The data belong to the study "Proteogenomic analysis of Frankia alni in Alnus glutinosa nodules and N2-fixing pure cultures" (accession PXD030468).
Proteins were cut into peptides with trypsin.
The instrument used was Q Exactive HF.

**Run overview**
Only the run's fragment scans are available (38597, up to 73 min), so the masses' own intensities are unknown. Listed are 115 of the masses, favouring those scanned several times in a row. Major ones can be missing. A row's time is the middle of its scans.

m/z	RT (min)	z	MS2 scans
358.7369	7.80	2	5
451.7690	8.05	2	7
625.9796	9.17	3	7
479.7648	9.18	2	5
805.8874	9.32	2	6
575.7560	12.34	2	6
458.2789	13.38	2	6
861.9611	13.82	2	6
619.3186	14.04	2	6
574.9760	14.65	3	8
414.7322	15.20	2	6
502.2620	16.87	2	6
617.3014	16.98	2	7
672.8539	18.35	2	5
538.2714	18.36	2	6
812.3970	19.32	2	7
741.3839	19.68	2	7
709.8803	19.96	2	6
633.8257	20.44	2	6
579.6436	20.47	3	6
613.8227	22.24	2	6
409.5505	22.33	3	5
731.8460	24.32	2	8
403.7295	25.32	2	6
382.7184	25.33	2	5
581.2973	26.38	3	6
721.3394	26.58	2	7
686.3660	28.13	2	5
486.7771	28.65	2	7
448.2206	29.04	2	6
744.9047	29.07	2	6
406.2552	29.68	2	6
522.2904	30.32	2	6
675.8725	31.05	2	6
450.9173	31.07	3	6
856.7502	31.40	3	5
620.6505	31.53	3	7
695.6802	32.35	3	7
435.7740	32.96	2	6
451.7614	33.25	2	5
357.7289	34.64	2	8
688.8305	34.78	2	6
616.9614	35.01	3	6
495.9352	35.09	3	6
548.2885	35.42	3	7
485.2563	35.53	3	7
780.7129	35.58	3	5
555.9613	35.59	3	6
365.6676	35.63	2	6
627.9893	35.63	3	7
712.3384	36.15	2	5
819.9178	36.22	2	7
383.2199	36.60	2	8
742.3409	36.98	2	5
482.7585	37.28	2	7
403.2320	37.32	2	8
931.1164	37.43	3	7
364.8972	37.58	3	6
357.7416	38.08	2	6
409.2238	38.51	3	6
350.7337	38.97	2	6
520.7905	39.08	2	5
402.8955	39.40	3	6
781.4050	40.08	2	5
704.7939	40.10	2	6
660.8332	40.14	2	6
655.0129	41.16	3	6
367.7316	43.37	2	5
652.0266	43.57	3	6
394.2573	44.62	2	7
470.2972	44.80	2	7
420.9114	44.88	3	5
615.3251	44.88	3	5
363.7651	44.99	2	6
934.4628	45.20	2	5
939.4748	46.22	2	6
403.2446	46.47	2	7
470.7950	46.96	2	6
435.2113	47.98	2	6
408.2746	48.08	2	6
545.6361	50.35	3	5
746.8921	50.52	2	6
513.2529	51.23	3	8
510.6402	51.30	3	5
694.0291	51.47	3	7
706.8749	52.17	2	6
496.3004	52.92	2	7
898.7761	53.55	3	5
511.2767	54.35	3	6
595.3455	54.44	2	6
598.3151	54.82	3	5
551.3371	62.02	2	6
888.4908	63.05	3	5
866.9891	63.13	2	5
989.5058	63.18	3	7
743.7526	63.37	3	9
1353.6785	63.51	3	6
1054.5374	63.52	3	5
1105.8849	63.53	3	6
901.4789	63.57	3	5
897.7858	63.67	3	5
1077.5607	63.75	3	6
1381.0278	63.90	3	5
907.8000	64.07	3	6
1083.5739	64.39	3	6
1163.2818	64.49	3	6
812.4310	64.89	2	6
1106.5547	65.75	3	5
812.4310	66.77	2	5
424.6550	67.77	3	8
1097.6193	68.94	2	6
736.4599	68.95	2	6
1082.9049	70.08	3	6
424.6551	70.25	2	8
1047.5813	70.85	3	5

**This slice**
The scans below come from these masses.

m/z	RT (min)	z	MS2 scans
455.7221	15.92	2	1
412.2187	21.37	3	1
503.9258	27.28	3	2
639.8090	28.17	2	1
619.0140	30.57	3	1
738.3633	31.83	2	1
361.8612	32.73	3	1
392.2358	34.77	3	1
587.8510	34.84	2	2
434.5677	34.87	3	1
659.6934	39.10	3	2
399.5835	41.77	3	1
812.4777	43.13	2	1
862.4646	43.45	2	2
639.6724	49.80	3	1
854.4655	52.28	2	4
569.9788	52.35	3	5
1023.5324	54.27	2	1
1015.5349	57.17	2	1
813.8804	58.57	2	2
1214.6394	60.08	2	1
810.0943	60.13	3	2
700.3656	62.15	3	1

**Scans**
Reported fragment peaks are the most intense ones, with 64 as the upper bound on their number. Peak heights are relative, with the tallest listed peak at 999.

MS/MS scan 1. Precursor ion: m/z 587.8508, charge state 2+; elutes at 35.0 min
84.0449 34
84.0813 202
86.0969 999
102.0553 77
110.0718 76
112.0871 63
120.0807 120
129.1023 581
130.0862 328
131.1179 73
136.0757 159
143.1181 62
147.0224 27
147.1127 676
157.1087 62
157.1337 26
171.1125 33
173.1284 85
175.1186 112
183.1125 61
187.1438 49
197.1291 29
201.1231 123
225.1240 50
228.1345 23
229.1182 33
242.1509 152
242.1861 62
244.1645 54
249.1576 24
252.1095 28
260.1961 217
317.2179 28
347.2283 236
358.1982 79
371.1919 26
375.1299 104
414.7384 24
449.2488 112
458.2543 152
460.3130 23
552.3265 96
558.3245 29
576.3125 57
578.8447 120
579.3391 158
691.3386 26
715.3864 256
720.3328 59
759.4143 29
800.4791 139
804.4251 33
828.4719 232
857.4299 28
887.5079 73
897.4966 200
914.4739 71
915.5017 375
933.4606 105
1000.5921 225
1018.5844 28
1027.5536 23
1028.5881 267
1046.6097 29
First choice: RPQGLYISLK, 0.99
Explained peaks: 147.1127 = y1 +K, 260.1961 = y2 +L, 347.2283 = y3 +S, 460.3130 = y4 +I, 1018.5844 = y9, 552.3265 = b5, 715.3864 = b6 +Y, 358.1982 = b6++, 828.4719 = b7 +I, 414.7384 = b7++, 915.5017 = b8 +S, 458.2543 = b8++, 1028.5881 = b9 +L, 129.1023 = y1-H2O, 130.0862 = y1-NH3, 242.1861 = y2-H2O, 897.4966 = b8-H2O, 449.2488 = b8-H2O++, 800.4791 = a7, 887.5079 = a8, 1000.5921 = a9, 578.8447 = parent-H2O++, 579.3391 = parent-NH3++, 143.1181 = internal GL-CO, 171.1125 = internal GL, 173.1284 = internal IS-CO, 183.1125 = internal IS-H2O, 201.1231 = internal IS, 84.0449 = Imm-Q-NH3, 84.0813 = Imm-K-NH3, 86.0969 = Imm-L/I, 112.0871 = Imm-R-NH3, 136.0757 = Imm-Y

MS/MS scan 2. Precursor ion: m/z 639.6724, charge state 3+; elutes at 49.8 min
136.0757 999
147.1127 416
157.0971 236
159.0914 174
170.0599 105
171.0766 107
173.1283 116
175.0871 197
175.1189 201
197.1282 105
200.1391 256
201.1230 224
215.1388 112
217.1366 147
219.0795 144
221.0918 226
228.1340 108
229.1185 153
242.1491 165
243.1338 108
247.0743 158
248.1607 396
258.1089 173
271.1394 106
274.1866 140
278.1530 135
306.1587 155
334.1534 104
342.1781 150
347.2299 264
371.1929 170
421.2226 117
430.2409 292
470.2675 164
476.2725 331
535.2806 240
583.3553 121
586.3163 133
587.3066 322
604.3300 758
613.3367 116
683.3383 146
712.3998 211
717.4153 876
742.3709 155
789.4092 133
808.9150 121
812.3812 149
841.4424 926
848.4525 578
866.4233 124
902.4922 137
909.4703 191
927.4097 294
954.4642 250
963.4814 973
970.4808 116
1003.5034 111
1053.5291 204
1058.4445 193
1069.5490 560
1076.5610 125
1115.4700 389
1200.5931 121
First choice: VGNAKLEEIDMLQEVTK, 0.99
Explained peaks: 147.1127 = y1 +K, 248.1607 = y2 +T, 347.2299 = y3 +V, 476.2725 = y4 +E, 604.3300 = y5 +Q, 717.4153 = y6 +L, 848.4525 = y7 +M, 963.4814 = y8 +D, 1076.5610 = y9 +I, 909.4703 = y16++, 157.0971 = b2 +VG, 271.1394 = b3 +N, 342.1781 = b4 +A, 470.2675 = b5 +K, 583.3553 = b6 +L, 712.3998 = b7 +E, 841.4424 = b8 +E, 421.2226 = b8++, 1069.5490 = b10 +ID, 535.2806 = b10++, 1200.5931 = b11 +M, 586.3163 = y5-H2O, 587.3066 = y5-NH3, 173.1283 = internal VT-CO, 200.1391 = internal AK, 201.1230 = internal VT, 215.1388 = internal LE-CO, 219.0795 = internal DM-CO, 229.1185 = internal ID, 242.1491 = internal LQ, 243.1338 = internal LE, 247.0743 = internal DM, 258.1089 = internal QE, 371.1929 = internal LQE

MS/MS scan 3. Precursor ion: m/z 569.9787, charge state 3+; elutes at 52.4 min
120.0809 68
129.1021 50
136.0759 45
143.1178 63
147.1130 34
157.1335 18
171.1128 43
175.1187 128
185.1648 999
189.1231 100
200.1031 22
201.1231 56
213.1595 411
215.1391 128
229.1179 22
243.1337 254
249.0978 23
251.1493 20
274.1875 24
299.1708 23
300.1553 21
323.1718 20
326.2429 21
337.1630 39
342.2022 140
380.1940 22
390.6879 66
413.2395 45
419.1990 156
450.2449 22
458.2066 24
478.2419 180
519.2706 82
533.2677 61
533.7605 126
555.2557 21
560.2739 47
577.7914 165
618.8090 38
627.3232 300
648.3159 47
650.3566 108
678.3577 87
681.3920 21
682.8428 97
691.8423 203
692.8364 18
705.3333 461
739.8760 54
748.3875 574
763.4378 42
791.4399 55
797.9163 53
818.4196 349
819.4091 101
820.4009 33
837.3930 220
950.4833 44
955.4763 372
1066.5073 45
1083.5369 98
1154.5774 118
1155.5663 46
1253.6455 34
First choice: LVLEVAQHLGENMVR, 0.99
Explained peaks: 175.1187 = y1 +R, 274.1875 = y2 +V, 519.2706 = y4 +NM, 648.3159 = y5 +E, 705.3333 = y6 +G, 818.4196 = y7 +L, 955.4763 = y8 +H, 478.2419 = y8++, 1083.5369 = y9 +Q, 1154.5774 = y10 +A, 577.7914 = y10++, 1253.6455 = y11 +V, 627.3232 = y11++, 691.8423 = y12++ +E, 748.3875 = y13++ +L, 797.9163 = y14++ +V, 213.1595 = b2 +LV, 326.2429 = b3 +L, 1066.5073 = y9-NH3, 533.2677 = y9-H2O++, 533.7605 = y9-NH3++, 618.8090 = y11-NH3++, 682.8428 = y12-H2O++, 739.8760 = y13-NH3++, 185.1648 = a2, 143.1178 = internal VA-CO, 171.1128 = internal VA, 200.1031 = internal AQ, 201.1231 = internal EV-CO, 215.1391 = internal LE-CO, 229.1179 = internal EV, 243.1337 = internal LE, 251.1493 = internal HL, 299.1708 = internal VAQ, 300.1553 = internal EVA, 337.1630 = internal AQH, 342.2022 = internal VLE, 413.2395 = internal LEVA, 450.2449 = internal AQHL

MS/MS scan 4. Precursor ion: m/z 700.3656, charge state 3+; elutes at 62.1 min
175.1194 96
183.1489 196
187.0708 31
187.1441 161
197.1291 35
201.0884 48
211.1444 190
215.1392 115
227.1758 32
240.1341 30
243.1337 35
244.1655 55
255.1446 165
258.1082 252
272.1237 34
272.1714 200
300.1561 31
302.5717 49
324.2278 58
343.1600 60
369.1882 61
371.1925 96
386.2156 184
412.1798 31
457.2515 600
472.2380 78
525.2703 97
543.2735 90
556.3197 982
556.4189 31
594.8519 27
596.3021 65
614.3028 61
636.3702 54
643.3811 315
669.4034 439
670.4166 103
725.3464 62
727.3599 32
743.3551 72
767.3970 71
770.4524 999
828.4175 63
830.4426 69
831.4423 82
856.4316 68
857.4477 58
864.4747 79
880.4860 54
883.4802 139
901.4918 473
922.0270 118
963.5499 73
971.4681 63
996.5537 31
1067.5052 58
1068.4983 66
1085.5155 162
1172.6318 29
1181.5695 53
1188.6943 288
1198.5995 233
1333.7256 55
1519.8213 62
First choice: AGE[Methyl]LSAAEIDNLMTIVANPR, 0.30; something unlisted, 0.70
Explained peaks: 175.1194 = y1 +R, 272.1714 = y2 +P, 386.2156 = y3 +N, 457.2515 = y4 +A, 556.3197 = y5 +V, 669.4034 = y6 +I, 770.4524 = y7 +T, 901.4918 = y8 +M, 272.1237 = b3 +AGE[Methyl], 472.2380 = b5 +LS, 543.2735 = b6 +A, 743.3551 = b8 +AE, 856.4316 = b9 +I, 971.4681 = b10 +D, 1085.5155 = b11 +N, 1198.5995 = b12 +L, 255.1446 = y2-NH3, 369.1882 = y3-NH3, 883.4802 = y8-H2O, 996.5537 = y9-H2O, 525.2703 = b6-H2O, 596.3021 = b7-H2O, 725.3464 = b8-H2O, 1067.5052 = b11-H2O, 1181.5695 = b12-NH3, 187.1441 = internal TI-CO, 197.1291 = internal TI-H2O, 201.0884 = internal GE[Methyl], 215.1392 = internal TI, 243.1337 = internal EI, 343.1600 = internal IDN

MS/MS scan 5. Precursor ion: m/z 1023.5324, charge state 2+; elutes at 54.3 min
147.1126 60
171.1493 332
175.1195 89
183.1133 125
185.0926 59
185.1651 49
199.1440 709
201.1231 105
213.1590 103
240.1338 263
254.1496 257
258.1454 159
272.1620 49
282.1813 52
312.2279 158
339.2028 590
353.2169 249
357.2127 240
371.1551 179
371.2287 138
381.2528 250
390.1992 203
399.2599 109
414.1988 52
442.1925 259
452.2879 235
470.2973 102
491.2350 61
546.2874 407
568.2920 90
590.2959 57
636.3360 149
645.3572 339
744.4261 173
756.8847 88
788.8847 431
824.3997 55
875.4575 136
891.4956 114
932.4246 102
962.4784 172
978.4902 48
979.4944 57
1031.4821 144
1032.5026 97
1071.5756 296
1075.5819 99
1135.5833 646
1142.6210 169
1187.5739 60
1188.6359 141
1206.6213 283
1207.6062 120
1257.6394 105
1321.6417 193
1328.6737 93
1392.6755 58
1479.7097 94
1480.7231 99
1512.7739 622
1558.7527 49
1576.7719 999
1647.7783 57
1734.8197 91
First choice: VVISAPSADAPM[Oxidation]FVVGVNEK, 0.99
Explained peaks: 147.1126 = y1 +K, 390.1992 = y3 +NE, 546.2874 = y5 +GV, 645.3572 = y6 +V, 744.4261 = y7 +V, 891.4956 = y8 +F, 1135.5833 = y10 +PM[Oxidation], 568.2920 = y10++, 1206.6213 = y11 +A, 1321.6417 = y12 +D, 1392.6755 = y13 +A, 1479.7097 = y14 +S, 1576.7719 = y15 +P, 788.8847 = y15++, 1647.7783 = y16 +A, 824.3997 = y16++, 1734.8197 = y17 +S, 199.1440 = b2 +VV, 312.2279 = b3 +I, 399.2599 = b4 +S, 470.2973 = b5 +A, 258.1454 = y2-H2O, 1071.5756 = y10-CH4SO, 1142.6210 = y11-CH4SO, 1257.6394 = y12-CH4SO, 1512.7739 = y15-CH4SO, 1558.7527 = y15-H2O, 756.8847 = y15-CH4SO++, 381.2528 = b4-H2O, 452.2879 = b5-H2O, 171.1493 = a2, 183.1133 = internal IS-H2O, 185.0926 = internal PS, 185.1651 = internal VI-CO, 201.1231 = internal IS, 213.1590 = internal VI, 254.1496 = internal ISA-H2O, 272.1620 = internal ISA, 371.1551 = internal PSAD, 371.2287 = internal VISA, 442.1925 = internal PSADA, 491.2350 = internal PM[Oxidation]FV, 590.2959 = internal PM[Oxidation]FVV, 1480.7231 = y14 iso1

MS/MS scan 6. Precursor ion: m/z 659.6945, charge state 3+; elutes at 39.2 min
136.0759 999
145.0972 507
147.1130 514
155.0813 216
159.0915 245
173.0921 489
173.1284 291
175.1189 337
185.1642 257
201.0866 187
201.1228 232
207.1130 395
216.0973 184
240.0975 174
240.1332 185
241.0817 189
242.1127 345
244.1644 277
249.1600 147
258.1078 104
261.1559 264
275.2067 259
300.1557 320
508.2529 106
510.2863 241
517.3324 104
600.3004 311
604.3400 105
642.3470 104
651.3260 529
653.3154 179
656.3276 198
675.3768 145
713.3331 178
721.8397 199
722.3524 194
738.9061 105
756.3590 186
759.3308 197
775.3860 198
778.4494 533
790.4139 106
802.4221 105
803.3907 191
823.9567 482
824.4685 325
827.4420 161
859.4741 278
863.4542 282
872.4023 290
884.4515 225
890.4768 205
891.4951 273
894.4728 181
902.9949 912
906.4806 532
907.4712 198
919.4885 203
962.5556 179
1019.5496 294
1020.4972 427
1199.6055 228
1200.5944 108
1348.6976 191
First choice: ATSAGLKEQEAINFLEKK, 0.99
Explained peaks: 147.1130 = y1 +K, 275.2067 = y2 +K, 517.3324 = y4 +LE, 778.4494 = y6 +NF, 962.5556 = y8 +AI, 1348.6976 = y11 +EQE, 738.9061 = y12++ +K, 823.9567 = y14++ +GL, 859.4741 = y15++ +A, 902.9949 = y16++ +S, 173.0921 = b2 +AT, 508.2529 = b10++, 1199.6055 = b12 +AI, 894.4728 = y16-NH3++, 155.0813 = b2-H2O, 242.1127 = b3-H2O, 722.3524 = b14-NH3++, 907.4712 = b17-NH3++, 145.0972 = a2, 216.0973 = internal SAG

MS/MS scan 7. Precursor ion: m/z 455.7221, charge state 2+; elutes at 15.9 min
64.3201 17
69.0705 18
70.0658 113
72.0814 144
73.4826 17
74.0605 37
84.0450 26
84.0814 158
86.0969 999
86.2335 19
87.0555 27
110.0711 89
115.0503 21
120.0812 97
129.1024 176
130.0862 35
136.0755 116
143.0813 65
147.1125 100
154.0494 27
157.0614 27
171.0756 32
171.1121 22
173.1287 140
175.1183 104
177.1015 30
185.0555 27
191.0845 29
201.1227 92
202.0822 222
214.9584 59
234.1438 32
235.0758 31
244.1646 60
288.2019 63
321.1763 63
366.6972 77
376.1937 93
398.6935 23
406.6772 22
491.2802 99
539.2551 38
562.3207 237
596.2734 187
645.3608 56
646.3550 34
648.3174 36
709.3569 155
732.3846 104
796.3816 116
First choice: none found

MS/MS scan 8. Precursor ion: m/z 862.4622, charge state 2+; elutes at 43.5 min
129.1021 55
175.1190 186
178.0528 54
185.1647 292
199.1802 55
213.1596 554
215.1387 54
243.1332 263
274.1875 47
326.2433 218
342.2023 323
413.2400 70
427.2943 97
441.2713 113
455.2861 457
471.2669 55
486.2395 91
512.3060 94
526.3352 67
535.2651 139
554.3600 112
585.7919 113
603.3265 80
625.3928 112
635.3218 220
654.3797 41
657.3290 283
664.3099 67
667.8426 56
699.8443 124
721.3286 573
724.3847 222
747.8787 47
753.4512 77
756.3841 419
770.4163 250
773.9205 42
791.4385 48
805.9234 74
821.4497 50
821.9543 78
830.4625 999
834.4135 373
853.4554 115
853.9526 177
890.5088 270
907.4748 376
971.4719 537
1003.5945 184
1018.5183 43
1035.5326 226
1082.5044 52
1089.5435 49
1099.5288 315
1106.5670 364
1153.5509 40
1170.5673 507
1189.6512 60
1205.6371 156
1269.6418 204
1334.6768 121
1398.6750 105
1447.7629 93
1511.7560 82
Relative to scan 3, the neutral mass is about 16.00 Da heavier. The peaks in common include that scan's b2, b3, y1 and y2. Shifted by that mass: that scan's y4 to 535.2651, y5 to 664.3099, y6 to 721.3286, y7 to 834.4135, y8 to 971.4719.
First choice: LVLEVAQHLGENM[Oxidation]VR, 0.99
Explained peaks: 175.1190 = y1 +R, 274.1875 = y2 +V, 535.2651 = y4 +NM[Oxidation], 664.3099 = y5 +E, 721.3286 = y6 +G, 834.4135 = y7 +L, 971.4719 = y8 +H, 486.2395 = y8++, 1099.5288 = y9 +Q, 1170.5673 = y10 +A, 585.7919 = y10++, 1269.6418 = y11 +V, 635.3218 = y11++, 1398.6750 = y12 +E, 699.8443 = y12++, 1511.7560 = y13 +L, 756.3841 = y13++, 805.9234 = y14++ +V, 213.1596 = b2 +LV, 326.2433 = b3 +L, 455.2861 = b4 +E, 554.3600 = b5 +V, 625.3928 = b6 +A, 753.4512 = b7 +Q, 890.5088 = b8 +H, 1003.5945 = b9 +L, 1189.6512 = b11 +GE, 471.2669 = y4-CH4SO, 657.3290 = y6-CH4SO, 770.4163 = y7-CH4SO, 907.4748 = y8-CH4SO, 1035.5326 = y9-CH4SO, 1082.5044 = y9-NH3, 1106.5670 = y10-CH4SO, 1153.5509 = y10-NH3, 1205.6371 = y11-CH4SO, 603.3265 = y11-CH4SO++, 1334.6768 = y12-CH4SO, 667.8426 = y12-CH4SO++, 1447.7629 = y13-CH4SO, 724.3847 = y13-CH4SO++, 747.8787 = y13-NH3++, 773.9205 = y14-CH4SO++, 185.1647 = a2, 427.2943 = a4, 830.4625 = parent-CH4SO++, 853.4554 = parent-H2O++, 853.9526 = parent-NH3++, 215.1387 = internal LE-CO, 243.1332 = internal LE, 342.2023 = internal VLE, 413.2400 = internal LEVA, 441.2713 = internal VLEV

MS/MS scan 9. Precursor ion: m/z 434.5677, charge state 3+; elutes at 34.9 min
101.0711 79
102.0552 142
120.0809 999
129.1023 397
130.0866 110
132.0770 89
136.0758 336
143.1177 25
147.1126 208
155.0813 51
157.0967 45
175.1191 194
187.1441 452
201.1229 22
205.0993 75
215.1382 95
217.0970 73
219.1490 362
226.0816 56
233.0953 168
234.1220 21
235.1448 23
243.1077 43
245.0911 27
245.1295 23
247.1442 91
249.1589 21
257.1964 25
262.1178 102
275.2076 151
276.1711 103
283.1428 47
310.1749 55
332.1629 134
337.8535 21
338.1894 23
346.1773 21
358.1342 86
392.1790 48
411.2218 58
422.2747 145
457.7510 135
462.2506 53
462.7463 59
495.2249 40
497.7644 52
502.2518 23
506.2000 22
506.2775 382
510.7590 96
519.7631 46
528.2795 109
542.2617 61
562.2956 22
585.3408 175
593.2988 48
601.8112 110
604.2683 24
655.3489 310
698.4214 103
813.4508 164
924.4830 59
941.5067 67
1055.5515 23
First choice: VFNQDLYFKK, 0.99
Explained peaks: 147.1126 = y1 +K, 275.2076 = y2 +K, 422.2747 = y3 +F, 585.3408 = y4 +Y, 698.4214 = y5 +L, 813.4508 = y6 +D, 941.5067 = y7 +Q, 1055.5515 = y8 +N, 528.2795 = y8++, 601.8112 = y9++ +F, 247.1442 = b2 +VF, 604.2683 = b5 +NQD, 129.1023 = y1-H2O, 130.0866 = y1-NH3, 257.1964 = y2-H2O, 924.4830 = y7-NH3, 462.2506 = y7-H2O++, 462.7463 = y7-NH3++, 519.7631 = y8-NH3++, 593.2988 = y9-NH3++, 219.1490 = a2, 234.1220 = internal FN-CO, 243.1077 = internal NQ, 262.1178 = internal FN, 276.1711 = internal FK, 358.1342 = internal NQD, 392.1790 = internal DLY, 101.0711 = Imm-Q, 120.0809 = Imm-F, 136.0758 = Imm-Y

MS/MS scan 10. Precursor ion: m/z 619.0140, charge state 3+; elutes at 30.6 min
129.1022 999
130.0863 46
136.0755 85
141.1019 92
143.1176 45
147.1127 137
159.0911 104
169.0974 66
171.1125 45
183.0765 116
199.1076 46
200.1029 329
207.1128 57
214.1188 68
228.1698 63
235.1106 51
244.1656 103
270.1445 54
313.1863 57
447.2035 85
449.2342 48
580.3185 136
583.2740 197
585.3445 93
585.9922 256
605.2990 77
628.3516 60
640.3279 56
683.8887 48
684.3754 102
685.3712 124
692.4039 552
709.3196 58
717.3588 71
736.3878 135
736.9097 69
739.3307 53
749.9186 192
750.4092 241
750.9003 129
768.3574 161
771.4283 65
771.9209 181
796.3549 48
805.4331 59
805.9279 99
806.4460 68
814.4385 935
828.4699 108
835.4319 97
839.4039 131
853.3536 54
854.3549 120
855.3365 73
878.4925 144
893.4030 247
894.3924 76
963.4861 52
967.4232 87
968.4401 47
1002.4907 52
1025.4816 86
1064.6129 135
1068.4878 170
First choice: VKEDVRPIFWANRPK, 0.99
Explained peaks: 147.1127 = y1 +K, 244.1656 = y2 +P, 585.3445 = y5 +ANR, 771.4283 = y6 +W, 692.4039 = y11++, 749.9186 = y12++ +D, 814.4385 = y13++ +E, 878.4925 = y14++ +K, 585.9922 = y14+++, 228.1698 = b2 +VK, 806.4460 = b13++, 129.1022 = y1-H2O, 130.0863 = y1-NH3, 683.8887 = y11-NH3++, 805.4331 = y13-H2O++, 805.9279 = y13-NH3++, 159.0911 = Imm-W

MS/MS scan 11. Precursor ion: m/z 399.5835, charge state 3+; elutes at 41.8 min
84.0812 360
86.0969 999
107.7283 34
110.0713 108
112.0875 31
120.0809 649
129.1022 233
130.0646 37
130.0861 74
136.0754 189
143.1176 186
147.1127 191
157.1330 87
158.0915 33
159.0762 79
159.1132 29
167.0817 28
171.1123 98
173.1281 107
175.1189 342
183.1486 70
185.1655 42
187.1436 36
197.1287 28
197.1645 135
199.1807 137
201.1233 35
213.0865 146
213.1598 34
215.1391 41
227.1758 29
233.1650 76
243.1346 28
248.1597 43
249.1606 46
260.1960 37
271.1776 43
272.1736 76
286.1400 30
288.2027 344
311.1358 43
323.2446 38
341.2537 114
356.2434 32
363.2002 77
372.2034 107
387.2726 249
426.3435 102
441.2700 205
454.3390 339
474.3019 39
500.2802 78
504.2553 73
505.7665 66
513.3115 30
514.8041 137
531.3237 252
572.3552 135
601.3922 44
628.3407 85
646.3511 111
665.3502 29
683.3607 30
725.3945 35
First choice: KLVLPDGSVLR, 0.99
Explained peaks: 175.1189 = y1 +R, 288.2027 = y2 +L, 387.2726 = y3 +V, 474.3019 = y4 +S, 531.3237 = y5 +G, 646.3511 = y6 +D, 372.2034 = y7++ +P, 341.2537 = b3 +KLV, 454.3390 = b4 +L, 158.0915 = y1-NH3, 271.1776 = y2-NH3, 513.3115 = y5-H2O, 628.3407 = y6-H2O, 725.3945 = y7-H2O, 363.2002 = y7-H2O++, 323.2446 = b3-H2O, 426.3435 = a4, 185.1655 = internal LV-CO, 213.0865 = internal PD, 213.1598 = internal LV, 84.0812 = Imm-K-NH3, 86.0969 = Imm-L/I, 112.0875 = Imm-R-NH3

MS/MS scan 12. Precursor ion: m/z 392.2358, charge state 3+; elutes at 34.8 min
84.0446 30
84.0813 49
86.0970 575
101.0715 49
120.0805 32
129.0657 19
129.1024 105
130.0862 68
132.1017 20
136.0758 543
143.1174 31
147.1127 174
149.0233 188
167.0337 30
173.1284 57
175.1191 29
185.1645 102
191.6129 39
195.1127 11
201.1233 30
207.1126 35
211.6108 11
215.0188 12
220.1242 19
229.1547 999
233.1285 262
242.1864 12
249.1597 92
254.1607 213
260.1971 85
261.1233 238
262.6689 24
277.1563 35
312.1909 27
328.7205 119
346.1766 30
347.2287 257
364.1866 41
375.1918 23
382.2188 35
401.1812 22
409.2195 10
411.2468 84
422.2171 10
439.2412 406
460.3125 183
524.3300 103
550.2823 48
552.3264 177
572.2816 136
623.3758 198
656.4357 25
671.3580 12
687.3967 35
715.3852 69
Same neutral mass as scan 1, at another charge and at about the same time. The peaks in common include that scan's b5, b6, y1, y2, y3 and y4.
First choice: RPQGLYISLK, 0.99
Explained peaks: 147.1127 = y1 +K, 260.1971 = y2 +L, 347.2287 = y3 +S, 460.3125 = y4 +I, 623.3758 = y5 +Y, 312.1909 = y5++, 254.1607 = b2 +RP, 382.2188 = b3 +Q, 191.6129 = b3++, 439.2412 = b4 +G, 220.1242 = b4++, 552.3264 = b5 +L, 715.3852 = b6 +Y, 129.1024 = y1-H2O, 130.0862 = y1-NH3, 242.1864 = y2-H2O, 422.2171 = b4-NH3, 211.6108 = b4-NH3++, 411.2468 = a4, 524.3300 = a5, 687.3967 = a6, 173.1284 = internal IS-CO, 201.1233 = internal IS, 249.1597 = internal LY-CO, 277.1563 = internal LY, 346.1766 = internal YIS-H2O, 364.1866 = internal YIS, 84.0446 = Imm-Q-NH3, 84.0813 = Imm-K-NH3, 86.0970 = Imm-L/I, 101.0715 = Imm-Q, 136.0758 = Imm-Y

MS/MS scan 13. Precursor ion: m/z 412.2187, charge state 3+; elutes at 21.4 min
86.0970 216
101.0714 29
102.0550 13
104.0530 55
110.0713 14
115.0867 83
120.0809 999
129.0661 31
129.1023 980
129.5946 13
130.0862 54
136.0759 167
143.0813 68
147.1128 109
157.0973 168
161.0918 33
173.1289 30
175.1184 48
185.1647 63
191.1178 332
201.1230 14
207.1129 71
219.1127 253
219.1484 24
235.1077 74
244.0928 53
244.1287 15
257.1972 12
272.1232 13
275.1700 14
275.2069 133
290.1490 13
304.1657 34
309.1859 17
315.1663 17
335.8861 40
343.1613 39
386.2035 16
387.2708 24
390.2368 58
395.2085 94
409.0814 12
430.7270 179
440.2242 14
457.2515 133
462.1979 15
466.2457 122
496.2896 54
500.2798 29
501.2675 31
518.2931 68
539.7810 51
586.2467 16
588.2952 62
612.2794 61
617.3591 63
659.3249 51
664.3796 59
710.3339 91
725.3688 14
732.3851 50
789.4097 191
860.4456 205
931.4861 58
First choice: GVFAAGDVQDKK, 0.99
Explained peaks: 147.1128 = y1 +K, 275.2069 = y2 +K, 390.2368 = y3 +D, 518.2931 = y4 +Q, 617.3591 = y5 +V, 309.1859 = y5++, 732.3851 = y6 +D, 789.4097 = y7 +G, 395.2085 = y7++, 860.4456 = y8 +A, 430.7270 = y8++, 931.4861 = y9 +A, 466.2457 = y9++, 539.7810 = y10++ +F, 157.0973 = b2 +GV, 304.1657 = b3 +F, 130.0862 = y1-NH3, 257.1972 = y2-H2O, 129.5946 = y2-NH3++, 500.2798 = y4-H2O, 501.2675 = y4-NH3, 386.2035 = y7-H2O++, 129.1023 = a2, 115.0867 = internal AA-CO, 129.0661 = internal AG, 143.0813 = internal AA, 191.1178 = internal FA-CO, 219.1127 = internal FA, 244.0928 = internal QD, 244.1287 = internal DK, 272.1232 = internal GDV, 290.1490 = internal FAA, 343.1613 = internal DVQ, 101.0714 = Imm-Q, 120.0809 = Imm-F

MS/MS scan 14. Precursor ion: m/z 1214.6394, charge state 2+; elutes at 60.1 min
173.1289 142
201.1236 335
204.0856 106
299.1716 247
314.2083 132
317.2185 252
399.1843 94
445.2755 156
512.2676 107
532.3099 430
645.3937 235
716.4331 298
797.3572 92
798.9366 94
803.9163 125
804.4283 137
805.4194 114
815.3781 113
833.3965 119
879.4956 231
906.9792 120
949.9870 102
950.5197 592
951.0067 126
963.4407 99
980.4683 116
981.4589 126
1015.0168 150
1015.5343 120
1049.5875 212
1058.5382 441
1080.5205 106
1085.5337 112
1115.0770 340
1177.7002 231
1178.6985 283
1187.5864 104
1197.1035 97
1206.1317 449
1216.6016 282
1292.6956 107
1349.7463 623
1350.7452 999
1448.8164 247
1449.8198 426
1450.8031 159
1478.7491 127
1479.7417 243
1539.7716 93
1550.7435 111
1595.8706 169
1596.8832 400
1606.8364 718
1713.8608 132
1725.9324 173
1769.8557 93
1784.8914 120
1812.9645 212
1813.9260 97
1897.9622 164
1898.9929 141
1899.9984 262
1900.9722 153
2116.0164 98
First choice: SLLGESNEFVGDKVAYALSQGLK picked at isotope +3, 0.98
Explained peaks: 317.2185 = y3 +GLK, 445.2755 = y4 +Q, 532.3099 = y5 +S, 645.3937 = y6 +L, 716.4331 = y7 +A, 879.4956 = y8 +Y, 950.5197 = y9 +A, 1049.5875 = y10 +V, 1177.7002 = y11 +K, 1349.7463 = y13 +GD, 1448.8164 = y14 +V, 1595.8706 = y15 +F, 201.1236 = b2 +SL, 314.2083 = b3 +L, 173.1289 = a2, 299.1716 = internal QGL, 1178.6985 = y11 iso1, 1350.7452 = y13 iso1, 1449.8198 = y14 iso1, 1596.8832 = y15 iso1

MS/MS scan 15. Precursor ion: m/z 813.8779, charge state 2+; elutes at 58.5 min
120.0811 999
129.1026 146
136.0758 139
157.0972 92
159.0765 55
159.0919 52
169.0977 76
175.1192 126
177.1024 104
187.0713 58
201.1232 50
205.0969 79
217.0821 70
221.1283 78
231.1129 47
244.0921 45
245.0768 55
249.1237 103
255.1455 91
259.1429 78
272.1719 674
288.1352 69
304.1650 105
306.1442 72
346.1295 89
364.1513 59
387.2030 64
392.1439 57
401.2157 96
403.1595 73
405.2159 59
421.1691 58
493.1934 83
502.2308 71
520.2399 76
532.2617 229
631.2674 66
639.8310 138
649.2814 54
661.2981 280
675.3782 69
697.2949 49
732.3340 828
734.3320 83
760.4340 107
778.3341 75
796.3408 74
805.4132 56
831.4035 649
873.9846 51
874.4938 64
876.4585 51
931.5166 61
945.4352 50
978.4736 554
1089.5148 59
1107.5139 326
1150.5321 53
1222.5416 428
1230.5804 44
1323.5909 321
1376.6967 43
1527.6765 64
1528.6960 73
First choice: VGFTDEFVAEMEPR, 0.99
Explained peaks: 175.1192 = y1 +R, 272.1719 = y2 +P, 401.2157 = y3 +E, 661.2981 = y5 +EM, 732.3340 = y6 +A, 831.4035 = y7 +V, 978.4736 = y8 +F, 1107.5139 = y9 +E, 1222.5416 = y10 +D, 1323.5909 = y11 +T, 1527.6765 = y13 +GF, 157.0972 = b2 +VG, 304.1650 = b3 +F, 405.2159 = b4 +T, 520.2399 = b5 +D, 649.2814 = b6 +E, 255.1455 = y2-NH3, 387.2030 = b4-H2O, 502.2308 = b5-H2O, 631.2674 = b6-H2O, 778.3341 = b7-H2O, 129.1026 = a2, 177.1024 = internal GF-CO, 205.0969 = internal GF, 217.0821 = internal TD, 221.1283 = internal FT-CO, 231.1129 = internal FT-H2O, 245.0768 = internal DE, 249.1237 = internal FT, 288.1352 = internal GFT-H2O, 306.1442 = internal GFT, 364.1513 = internal FTD, 392.1439 = internal DEF, 421.1691 = internal GFTD, 493.1934 = internal FTDE, 120.0811 = Imm-F

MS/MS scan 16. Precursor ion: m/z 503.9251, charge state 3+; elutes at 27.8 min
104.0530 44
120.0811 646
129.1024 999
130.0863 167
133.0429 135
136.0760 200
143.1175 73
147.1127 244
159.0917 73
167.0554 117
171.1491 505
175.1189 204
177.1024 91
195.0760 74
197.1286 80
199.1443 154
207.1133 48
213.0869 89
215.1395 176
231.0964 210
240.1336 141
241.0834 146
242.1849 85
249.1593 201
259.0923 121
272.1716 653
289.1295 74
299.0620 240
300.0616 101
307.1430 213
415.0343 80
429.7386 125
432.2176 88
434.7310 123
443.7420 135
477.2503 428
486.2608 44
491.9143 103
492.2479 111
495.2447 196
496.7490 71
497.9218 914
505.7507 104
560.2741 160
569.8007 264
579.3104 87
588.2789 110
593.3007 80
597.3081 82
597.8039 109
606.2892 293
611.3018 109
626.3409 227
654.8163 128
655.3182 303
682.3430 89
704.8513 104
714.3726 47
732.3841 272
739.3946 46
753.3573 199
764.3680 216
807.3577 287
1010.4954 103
First choice: EELKEKFEGLC[Carbamidomethyl]K, 0.99
Explained peaks: 147.1127 = y1 +K, 307.1430 = y2 +C[Carbamidomethyl], 477.2503 = y4 +GL, 606.2892 = y5 +E, 753.3573 = y6 +F, 1010.4954 = y8 +EK, 505.7507 = y8++, 569.8007 = y9++ +K, 626.3409 = y10++ +L, 259.0923 = b2 +EE, 129.1024 = y1-H2O, 130.0863 = y1-NH3, 588.2789 = y5-H2O, 496.7490 = y8-H2O++, 241.0834 = b2-H2O, 611.3018 = b5-H2O, 739.3946 = b6-H2O, 443.7420 = b7-H2O++, 231.0964 = a2, 497.9218 = parent-H2O+++, 242.1849 = internal LK, 120.0811 = Imm-F, 133.0429 = Imm-C(cam)

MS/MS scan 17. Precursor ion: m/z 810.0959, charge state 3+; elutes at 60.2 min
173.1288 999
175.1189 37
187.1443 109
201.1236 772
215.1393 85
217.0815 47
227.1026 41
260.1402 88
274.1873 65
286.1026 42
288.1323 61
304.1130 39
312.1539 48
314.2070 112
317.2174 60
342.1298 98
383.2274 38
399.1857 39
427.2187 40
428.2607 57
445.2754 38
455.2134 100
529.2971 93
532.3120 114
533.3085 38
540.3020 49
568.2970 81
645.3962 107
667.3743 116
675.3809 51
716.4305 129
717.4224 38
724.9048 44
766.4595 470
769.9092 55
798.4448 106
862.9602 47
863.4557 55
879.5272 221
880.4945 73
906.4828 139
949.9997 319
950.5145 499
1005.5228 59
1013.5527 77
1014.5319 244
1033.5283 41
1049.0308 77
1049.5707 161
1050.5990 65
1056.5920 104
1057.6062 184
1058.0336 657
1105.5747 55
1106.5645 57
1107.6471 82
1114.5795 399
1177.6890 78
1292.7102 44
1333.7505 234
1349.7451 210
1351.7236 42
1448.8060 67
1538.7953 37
First choice: SLLGESNEFVGDKVAYALSQGLK picked at isotope +3, 0.98
Explained peaks: 317.2174 = y3 +GLK, 445.2754 = y4 +Q, 532.3120 = y5 +S, 645.3962 = y6 +L, 716.4305 = y7 +A, 950.5145 = y9 +AY, 1177.6890 = y11 +KV, 1292.7102 = y12 +D, 1349.7451 = y13 +G, 675.3809 = y13++, 1448.8060 = y14 +V, 724.9048 = y14++, 798.4448 = y15++ +F, 862.9602 = y16++ +E, 201.1236 = b2 +SL, 314.2070 = b3 +L, 173.1288 = a2, 863.4557 = y16++ iso1

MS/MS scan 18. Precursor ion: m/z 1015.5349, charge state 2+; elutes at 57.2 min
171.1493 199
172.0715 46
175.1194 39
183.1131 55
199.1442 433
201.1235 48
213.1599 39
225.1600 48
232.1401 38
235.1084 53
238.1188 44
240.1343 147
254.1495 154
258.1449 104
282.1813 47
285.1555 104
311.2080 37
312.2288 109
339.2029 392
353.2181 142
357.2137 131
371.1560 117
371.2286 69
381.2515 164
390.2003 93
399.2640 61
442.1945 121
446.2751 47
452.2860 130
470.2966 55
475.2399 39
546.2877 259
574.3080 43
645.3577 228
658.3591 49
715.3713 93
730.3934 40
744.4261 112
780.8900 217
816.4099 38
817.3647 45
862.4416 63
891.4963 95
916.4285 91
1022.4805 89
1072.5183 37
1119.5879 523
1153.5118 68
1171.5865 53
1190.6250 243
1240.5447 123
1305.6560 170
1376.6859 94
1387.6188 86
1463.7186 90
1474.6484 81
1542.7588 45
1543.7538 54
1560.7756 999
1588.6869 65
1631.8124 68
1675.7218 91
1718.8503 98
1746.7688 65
Compared with scan 5, the neutral mass is about 16.00 Da lighter. The peaks in common include that scan's b3, b4, b5, y3, y5, y6, y7 and y8. Moved by the same mass: that scan's y10 to 1119.5879, y11 to 1190.6250, y12 to 1305.6560, y13 to 1376.6859, y14 to 1463.7186.
First choice: VVISAPSADAPMFVVGVNEK, 0.99
Explained peaks: 390.2003 = y3 +NEK, 546.2877 = y5 +GV, 645.3577 = y6 +V, 744.4261 = y7 +V, 891.4963 = y8 +F, 1119.5879 = y10 +PM, 1190.6250 = y11 +A, 1305.6560 = y12 +D, 1376.6859 = y13 +A, 1463.7186 = y14 +S, 1560.7756 = y15 +P, 780.8900 = y15++, 1631.8124 = y16 +A, 816.4099 = y16++, 1718.8503 = y17 +S, 199.1442 = b2 +VV, 312.2288 = b3 +I, 399.2640 = b4 +S, 470.2966 = b5 +A, 258.1449 = y2-H2O, 1542.7588 = y15-H2O, 1543.7538 = y15-NH3, 381.2515 = b4-H2O, 452.2860 = b5-H2O, 171.1493 = a2, 183.1131 = internal IS-H2O, 201.1235 = internal IS, 213.1599 = internal VI, 371.1560 = internal PSAD, 371.2286 = internal VISA, 442.1945 = internal PSADA, 475.2399 = internal PMFV, 574.3080 = internal PMFVV

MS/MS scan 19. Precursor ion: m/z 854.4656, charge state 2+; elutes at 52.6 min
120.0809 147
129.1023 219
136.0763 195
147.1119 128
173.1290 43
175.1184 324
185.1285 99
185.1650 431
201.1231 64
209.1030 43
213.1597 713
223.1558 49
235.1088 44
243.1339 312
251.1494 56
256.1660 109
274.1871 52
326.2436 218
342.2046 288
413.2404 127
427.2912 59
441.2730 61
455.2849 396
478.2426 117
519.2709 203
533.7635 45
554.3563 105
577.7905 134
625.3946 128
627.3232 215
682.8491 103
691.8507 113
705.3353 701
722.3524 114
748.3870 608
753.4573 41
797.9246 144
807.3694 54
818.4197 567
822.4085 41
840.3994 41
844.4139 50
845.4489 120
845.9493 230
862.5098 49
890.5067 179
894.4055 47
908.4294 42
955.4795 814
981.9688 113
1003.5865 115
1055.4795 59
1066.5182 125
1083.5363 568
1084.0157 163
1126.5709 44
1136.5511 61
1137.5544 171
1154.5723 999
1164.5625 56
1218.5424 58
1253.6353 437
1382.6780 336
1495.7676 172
Same neutral mass as scan 3, at another charge and at about the same time. Shared peaks include scan 3's y9, y10, y10++, y11, y11++, y12++, y13++ and y14++.
First choice: LVLEVAQHLGENMVR, 0.99
Explained peaks: 175.1184 = y1 +R, 274.1871 = y2 +V, 519.2709 = y4 +NM, 705.3353 = y6 +GE, 818.4197 = y7 +L, 955.4795 = y8 +H, 478.2426 = y8++, 1083.5363 = y9 +Q, 1154.5723 = y10 +A, 577.7905 = y10++, 1253.6353 = y11 +V, 627.3232 = y11++, 1382.6780 = y12 +E, 691.8507 = y12++, 1495.7676 = y13 +L, 748.3870 = y13++, 797.9246 = y14++ +V, 213.1597 = b2 +LV, 326.2436 = b3 +L, 455.2849 = b4 +E, 554.3563 = b5 +V, 625.3946 = b6 +A, 753.4573 = b7 +Q, 890.5067 = b8 +H, 1003.5865 = b9 +L, 1066.5182 = y9-NH3, 533.7635 = y9-NH3++, 1136.5511 = y10-H2O, 1137.5544 = y10-NH3, 682.8491 = y12-H2O++, 185.1650 = a2, 427.2912 = a4, 862.5098 = a8, 845.4489 = parent-H2O++, 845.9493 = parent-NH3++, 223.1558 = internal HL-CO, 243.1339 = internal LE, 251.1494 = internal HL, 342.2046 = internal VLE, 413.2404 = internal LEVA, 441.2730 = internal VLEV

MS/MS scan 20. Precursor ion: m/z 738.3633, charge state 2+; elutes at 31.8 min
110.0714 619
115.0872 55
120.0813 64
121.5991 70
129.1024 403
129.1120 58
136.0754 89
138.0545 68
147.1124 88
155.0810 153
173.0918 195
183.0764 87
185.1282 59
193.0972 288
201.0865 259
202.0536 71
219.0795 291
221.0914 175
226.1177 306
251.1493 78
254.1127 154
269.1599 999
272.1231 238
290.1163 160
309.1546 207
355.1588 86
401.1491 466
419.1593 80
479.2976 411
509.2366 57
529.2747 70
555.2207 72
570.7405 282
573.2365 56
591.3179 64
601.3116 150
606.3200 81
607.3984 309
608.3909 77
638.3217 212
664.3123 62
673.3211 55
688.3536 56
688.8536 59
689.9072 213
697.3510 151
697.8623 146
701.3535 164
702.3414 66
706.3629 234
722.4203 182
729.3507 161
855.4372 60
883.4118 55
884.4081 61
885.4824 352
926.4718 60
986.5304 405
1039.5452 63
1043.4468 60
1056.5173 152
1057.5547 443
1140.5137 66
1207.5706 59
First choice: EAAM[Oxidation]ATYDKPIHI, 0.99
Explained peaks: 269.1599 = y2 +HI, 479.2976 = y4 +PI, 607.3984 = y5 +K, 722.4203 = y6 +D, 885.4824 = y7 +Y, 986.5304 = y8 +T, 1057.5547 = y9 +A, 638.3217 = y11++ +AM[Oxidation], 201.0865 = b2 +EA, 272.1231 = b3 +A, 419.1593 = b4 +M[Oxidation], 1207.5706 = b11, 251.1493 = y2-H2O, 1039.5452 = y9-H2O, 606.3200 = y11-CH4SO++, 183.0764 = b2-H2O, 254.1127 = b3-H2O, 355.1588 = b4-CH4SO, 401.1491 = b4-H2O, 573.2365 = b6-H2O, 664.3123 = b12-NH3++, 173.0918 = a2, 706.3629 = parent-CH4SO++, 729.3507 = parent-H2O++, 219.0795 = internal AM[Oxidation], 290.1163 = internal AAM[Oxidation], 110.0714 = Imm-H, 136.0754 = Imm-Y

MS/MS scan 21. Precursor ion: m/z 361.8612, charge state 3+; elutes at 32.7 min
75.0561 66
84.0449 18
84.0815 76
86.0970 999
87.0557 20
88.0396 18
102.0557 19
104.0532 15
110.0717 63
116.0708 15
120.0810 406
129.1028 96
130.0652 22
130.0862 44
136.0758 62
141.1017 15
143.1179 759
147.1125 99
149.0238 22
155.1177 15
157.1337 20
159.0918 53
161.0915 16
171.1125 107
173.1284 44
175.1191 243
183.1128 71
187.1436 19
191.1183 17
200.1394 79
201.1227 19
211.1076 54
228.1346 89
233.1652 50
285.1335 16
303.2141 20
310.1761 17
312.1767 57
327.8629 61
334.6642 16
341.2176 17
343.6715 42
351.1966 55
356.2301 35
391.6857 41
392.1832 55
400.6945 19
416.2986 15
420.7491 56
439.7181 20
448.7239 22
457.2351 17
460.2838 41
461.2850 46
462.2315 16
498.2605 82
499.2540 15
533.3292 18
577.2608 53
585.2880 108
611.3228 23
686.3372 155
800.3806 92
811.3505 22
First choice: GILNTSWHR, 0.99
Explained peaks: 175.1191 = y1 +R, 312.1767 = y2 +H, 498.2605 = y3 +W, 585.2880 = y4 +S, 686.3372 = y5 +T, 343.6715 = y5++, 800.3806 = y6 +N, 400.6945 = y6++, 457.2351 = y7++ +L, 171.1125 = b2 +GI, 334.6642 = y5-H2O++, 391.6857 = y6-H2O++, 392.1832 = y6-NH3++, 448.7239 = y7-NH3++, 143.1179 = a2, 200.1394 = internal LN-CO, 228.1346 = internal LN, 341.2176 = internal ILN, 86.0970 = Imm-L/I, 87.0557 = Imm-N, 110.0717 = Imm-H, 159.0918 = Imm-W

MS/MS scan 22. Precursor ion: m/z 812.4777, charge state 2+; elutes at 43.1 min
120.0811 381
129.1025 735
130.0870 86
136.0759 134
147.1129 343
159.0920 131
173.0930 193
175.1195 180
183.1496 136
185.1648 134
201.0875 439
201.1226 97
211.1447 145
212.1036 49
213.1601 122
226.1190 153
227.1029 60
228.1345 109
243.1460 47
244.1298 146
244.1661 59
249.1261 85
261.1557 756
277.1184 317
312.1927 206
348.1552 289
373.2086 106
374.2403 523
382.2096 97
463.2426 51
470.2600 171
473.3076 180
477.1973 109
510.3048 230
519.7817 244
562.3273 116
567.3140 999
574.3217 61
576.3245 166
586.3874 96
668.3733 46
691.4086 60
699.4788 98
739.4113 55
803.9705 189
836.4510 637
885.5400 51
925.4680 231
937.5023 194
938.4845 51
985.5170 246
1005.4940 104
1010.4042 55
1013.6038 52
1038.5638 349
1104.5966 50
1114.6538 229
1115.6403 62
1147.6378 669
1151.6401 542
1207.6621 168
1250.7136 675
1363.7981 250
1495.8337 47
First choice: KGGPGITQADLLVINK, 0.99
Explained peaks: 147.1129 = y1 +K, 261.1557 = y2 +N, 374.2403 = y3 +I, 473.3076 = y4 +V, 586.3874 = y5 +L, 699.4788 = y6 +L, 885.5400 = y8 +AD, 1013.6038 = y9 +Q, 1114.6538 = y10 +T, 691.4086 = y13++ +PGI, 1495.8337 = y15 +GG, 243.1460 = b3 +KGG, 510.3048 = b6 +PGI, 739.4113 = b8 +TQ, 925.4680 = b10 +AD, 463.2426 = b10++, 1038.5638 = b11 +L, 519.7817 = b11++, 1151.6401 = b12 +L, 576.3245 = b12++, 1250.7136 = b13 +V, 1363.7981 = b14 +I, 129.1025 = y1-H2O, 130.0870 = y1-NH3, 244.1298 = y2-NH3, 226.1190 = b3-NH3, 567.3140 = b12-H2O++, 803.9705 = parent-NH3++, 185.1648 = internal LV-CO, 212.1036 = internal GGP, 213.1601 = internal LV, 228.1345 = internal IN

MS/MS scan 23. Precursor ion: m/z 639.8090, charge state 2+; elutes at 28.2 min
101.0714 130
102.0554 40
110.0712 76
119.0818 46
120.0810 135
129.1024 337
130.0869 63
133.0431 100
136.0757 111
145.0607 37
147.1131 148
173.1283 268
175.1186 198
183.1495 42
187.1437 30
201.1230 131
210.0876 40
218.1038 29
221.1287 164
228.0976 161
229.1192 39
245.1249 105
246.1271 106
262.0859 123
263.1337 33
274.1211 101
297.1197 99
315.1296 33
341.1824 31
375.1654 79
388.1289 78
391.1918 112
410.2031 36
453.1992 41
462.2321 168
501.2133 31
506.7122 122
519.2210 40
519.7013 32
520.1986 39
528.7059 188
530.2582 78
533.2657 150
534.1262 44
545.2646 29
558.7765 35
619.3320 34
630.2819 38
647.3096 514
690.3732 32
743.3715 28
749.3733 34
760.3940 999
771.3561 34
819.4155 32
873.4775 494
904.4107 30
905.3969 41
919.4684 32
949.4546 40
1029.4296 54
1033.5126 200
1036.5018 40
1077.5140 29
First choice: unassigned

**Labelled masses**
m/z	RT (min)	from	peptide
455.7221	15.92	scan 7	unlabelled
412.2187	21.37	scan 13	GVFAAGDVQDKK
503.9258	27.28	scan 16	EELKEKFEGLC[Carbamidomethyl]K
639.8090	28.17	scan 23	unlabelled
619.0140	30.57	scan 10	VKEDVRPIFWANRPK
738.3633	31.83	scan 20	EAAM[Oxidation]ATYDKPIHI
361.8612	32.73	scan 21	GILNTSWHR
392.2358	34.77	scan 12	RPQGLYISLK
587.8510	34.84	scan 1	RPQGLYISLK
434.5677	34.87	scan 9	VFNQDLYFKK
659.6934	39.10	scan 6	ATSAGLKEQEAINFLEKK
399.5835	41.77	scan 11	KLVLPDGSVLR
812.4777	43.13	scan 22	KGGPGITQADLLVINK
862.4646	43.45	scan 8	LVLEVAQHLGENM[Oxidation]VR
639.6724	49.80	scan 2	VGNAKLEEIDMLQEVTK
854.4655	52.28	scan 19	LVLEVAQHLGENMVR
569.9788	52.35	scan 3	LVLEVAQHLGENMVR
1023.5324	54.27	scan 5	VVISAPSADAPM[Oxidation]FVVGVNEK
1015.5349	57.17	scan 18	VVISAPSADAPMFVVGVNEK
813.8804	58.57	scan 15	VGFTDEFVAEMEPR
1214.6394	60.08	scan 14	SLLGESNEFVGDKVAYALSQGLK picked at isotope +3
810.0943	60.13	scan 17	SLLGESNEFVGDKVAYALSQGLK picked at isotope +3
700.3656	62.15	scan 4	AGE[Methyl]LSAAEIDNLMTIVANPR (only a guess)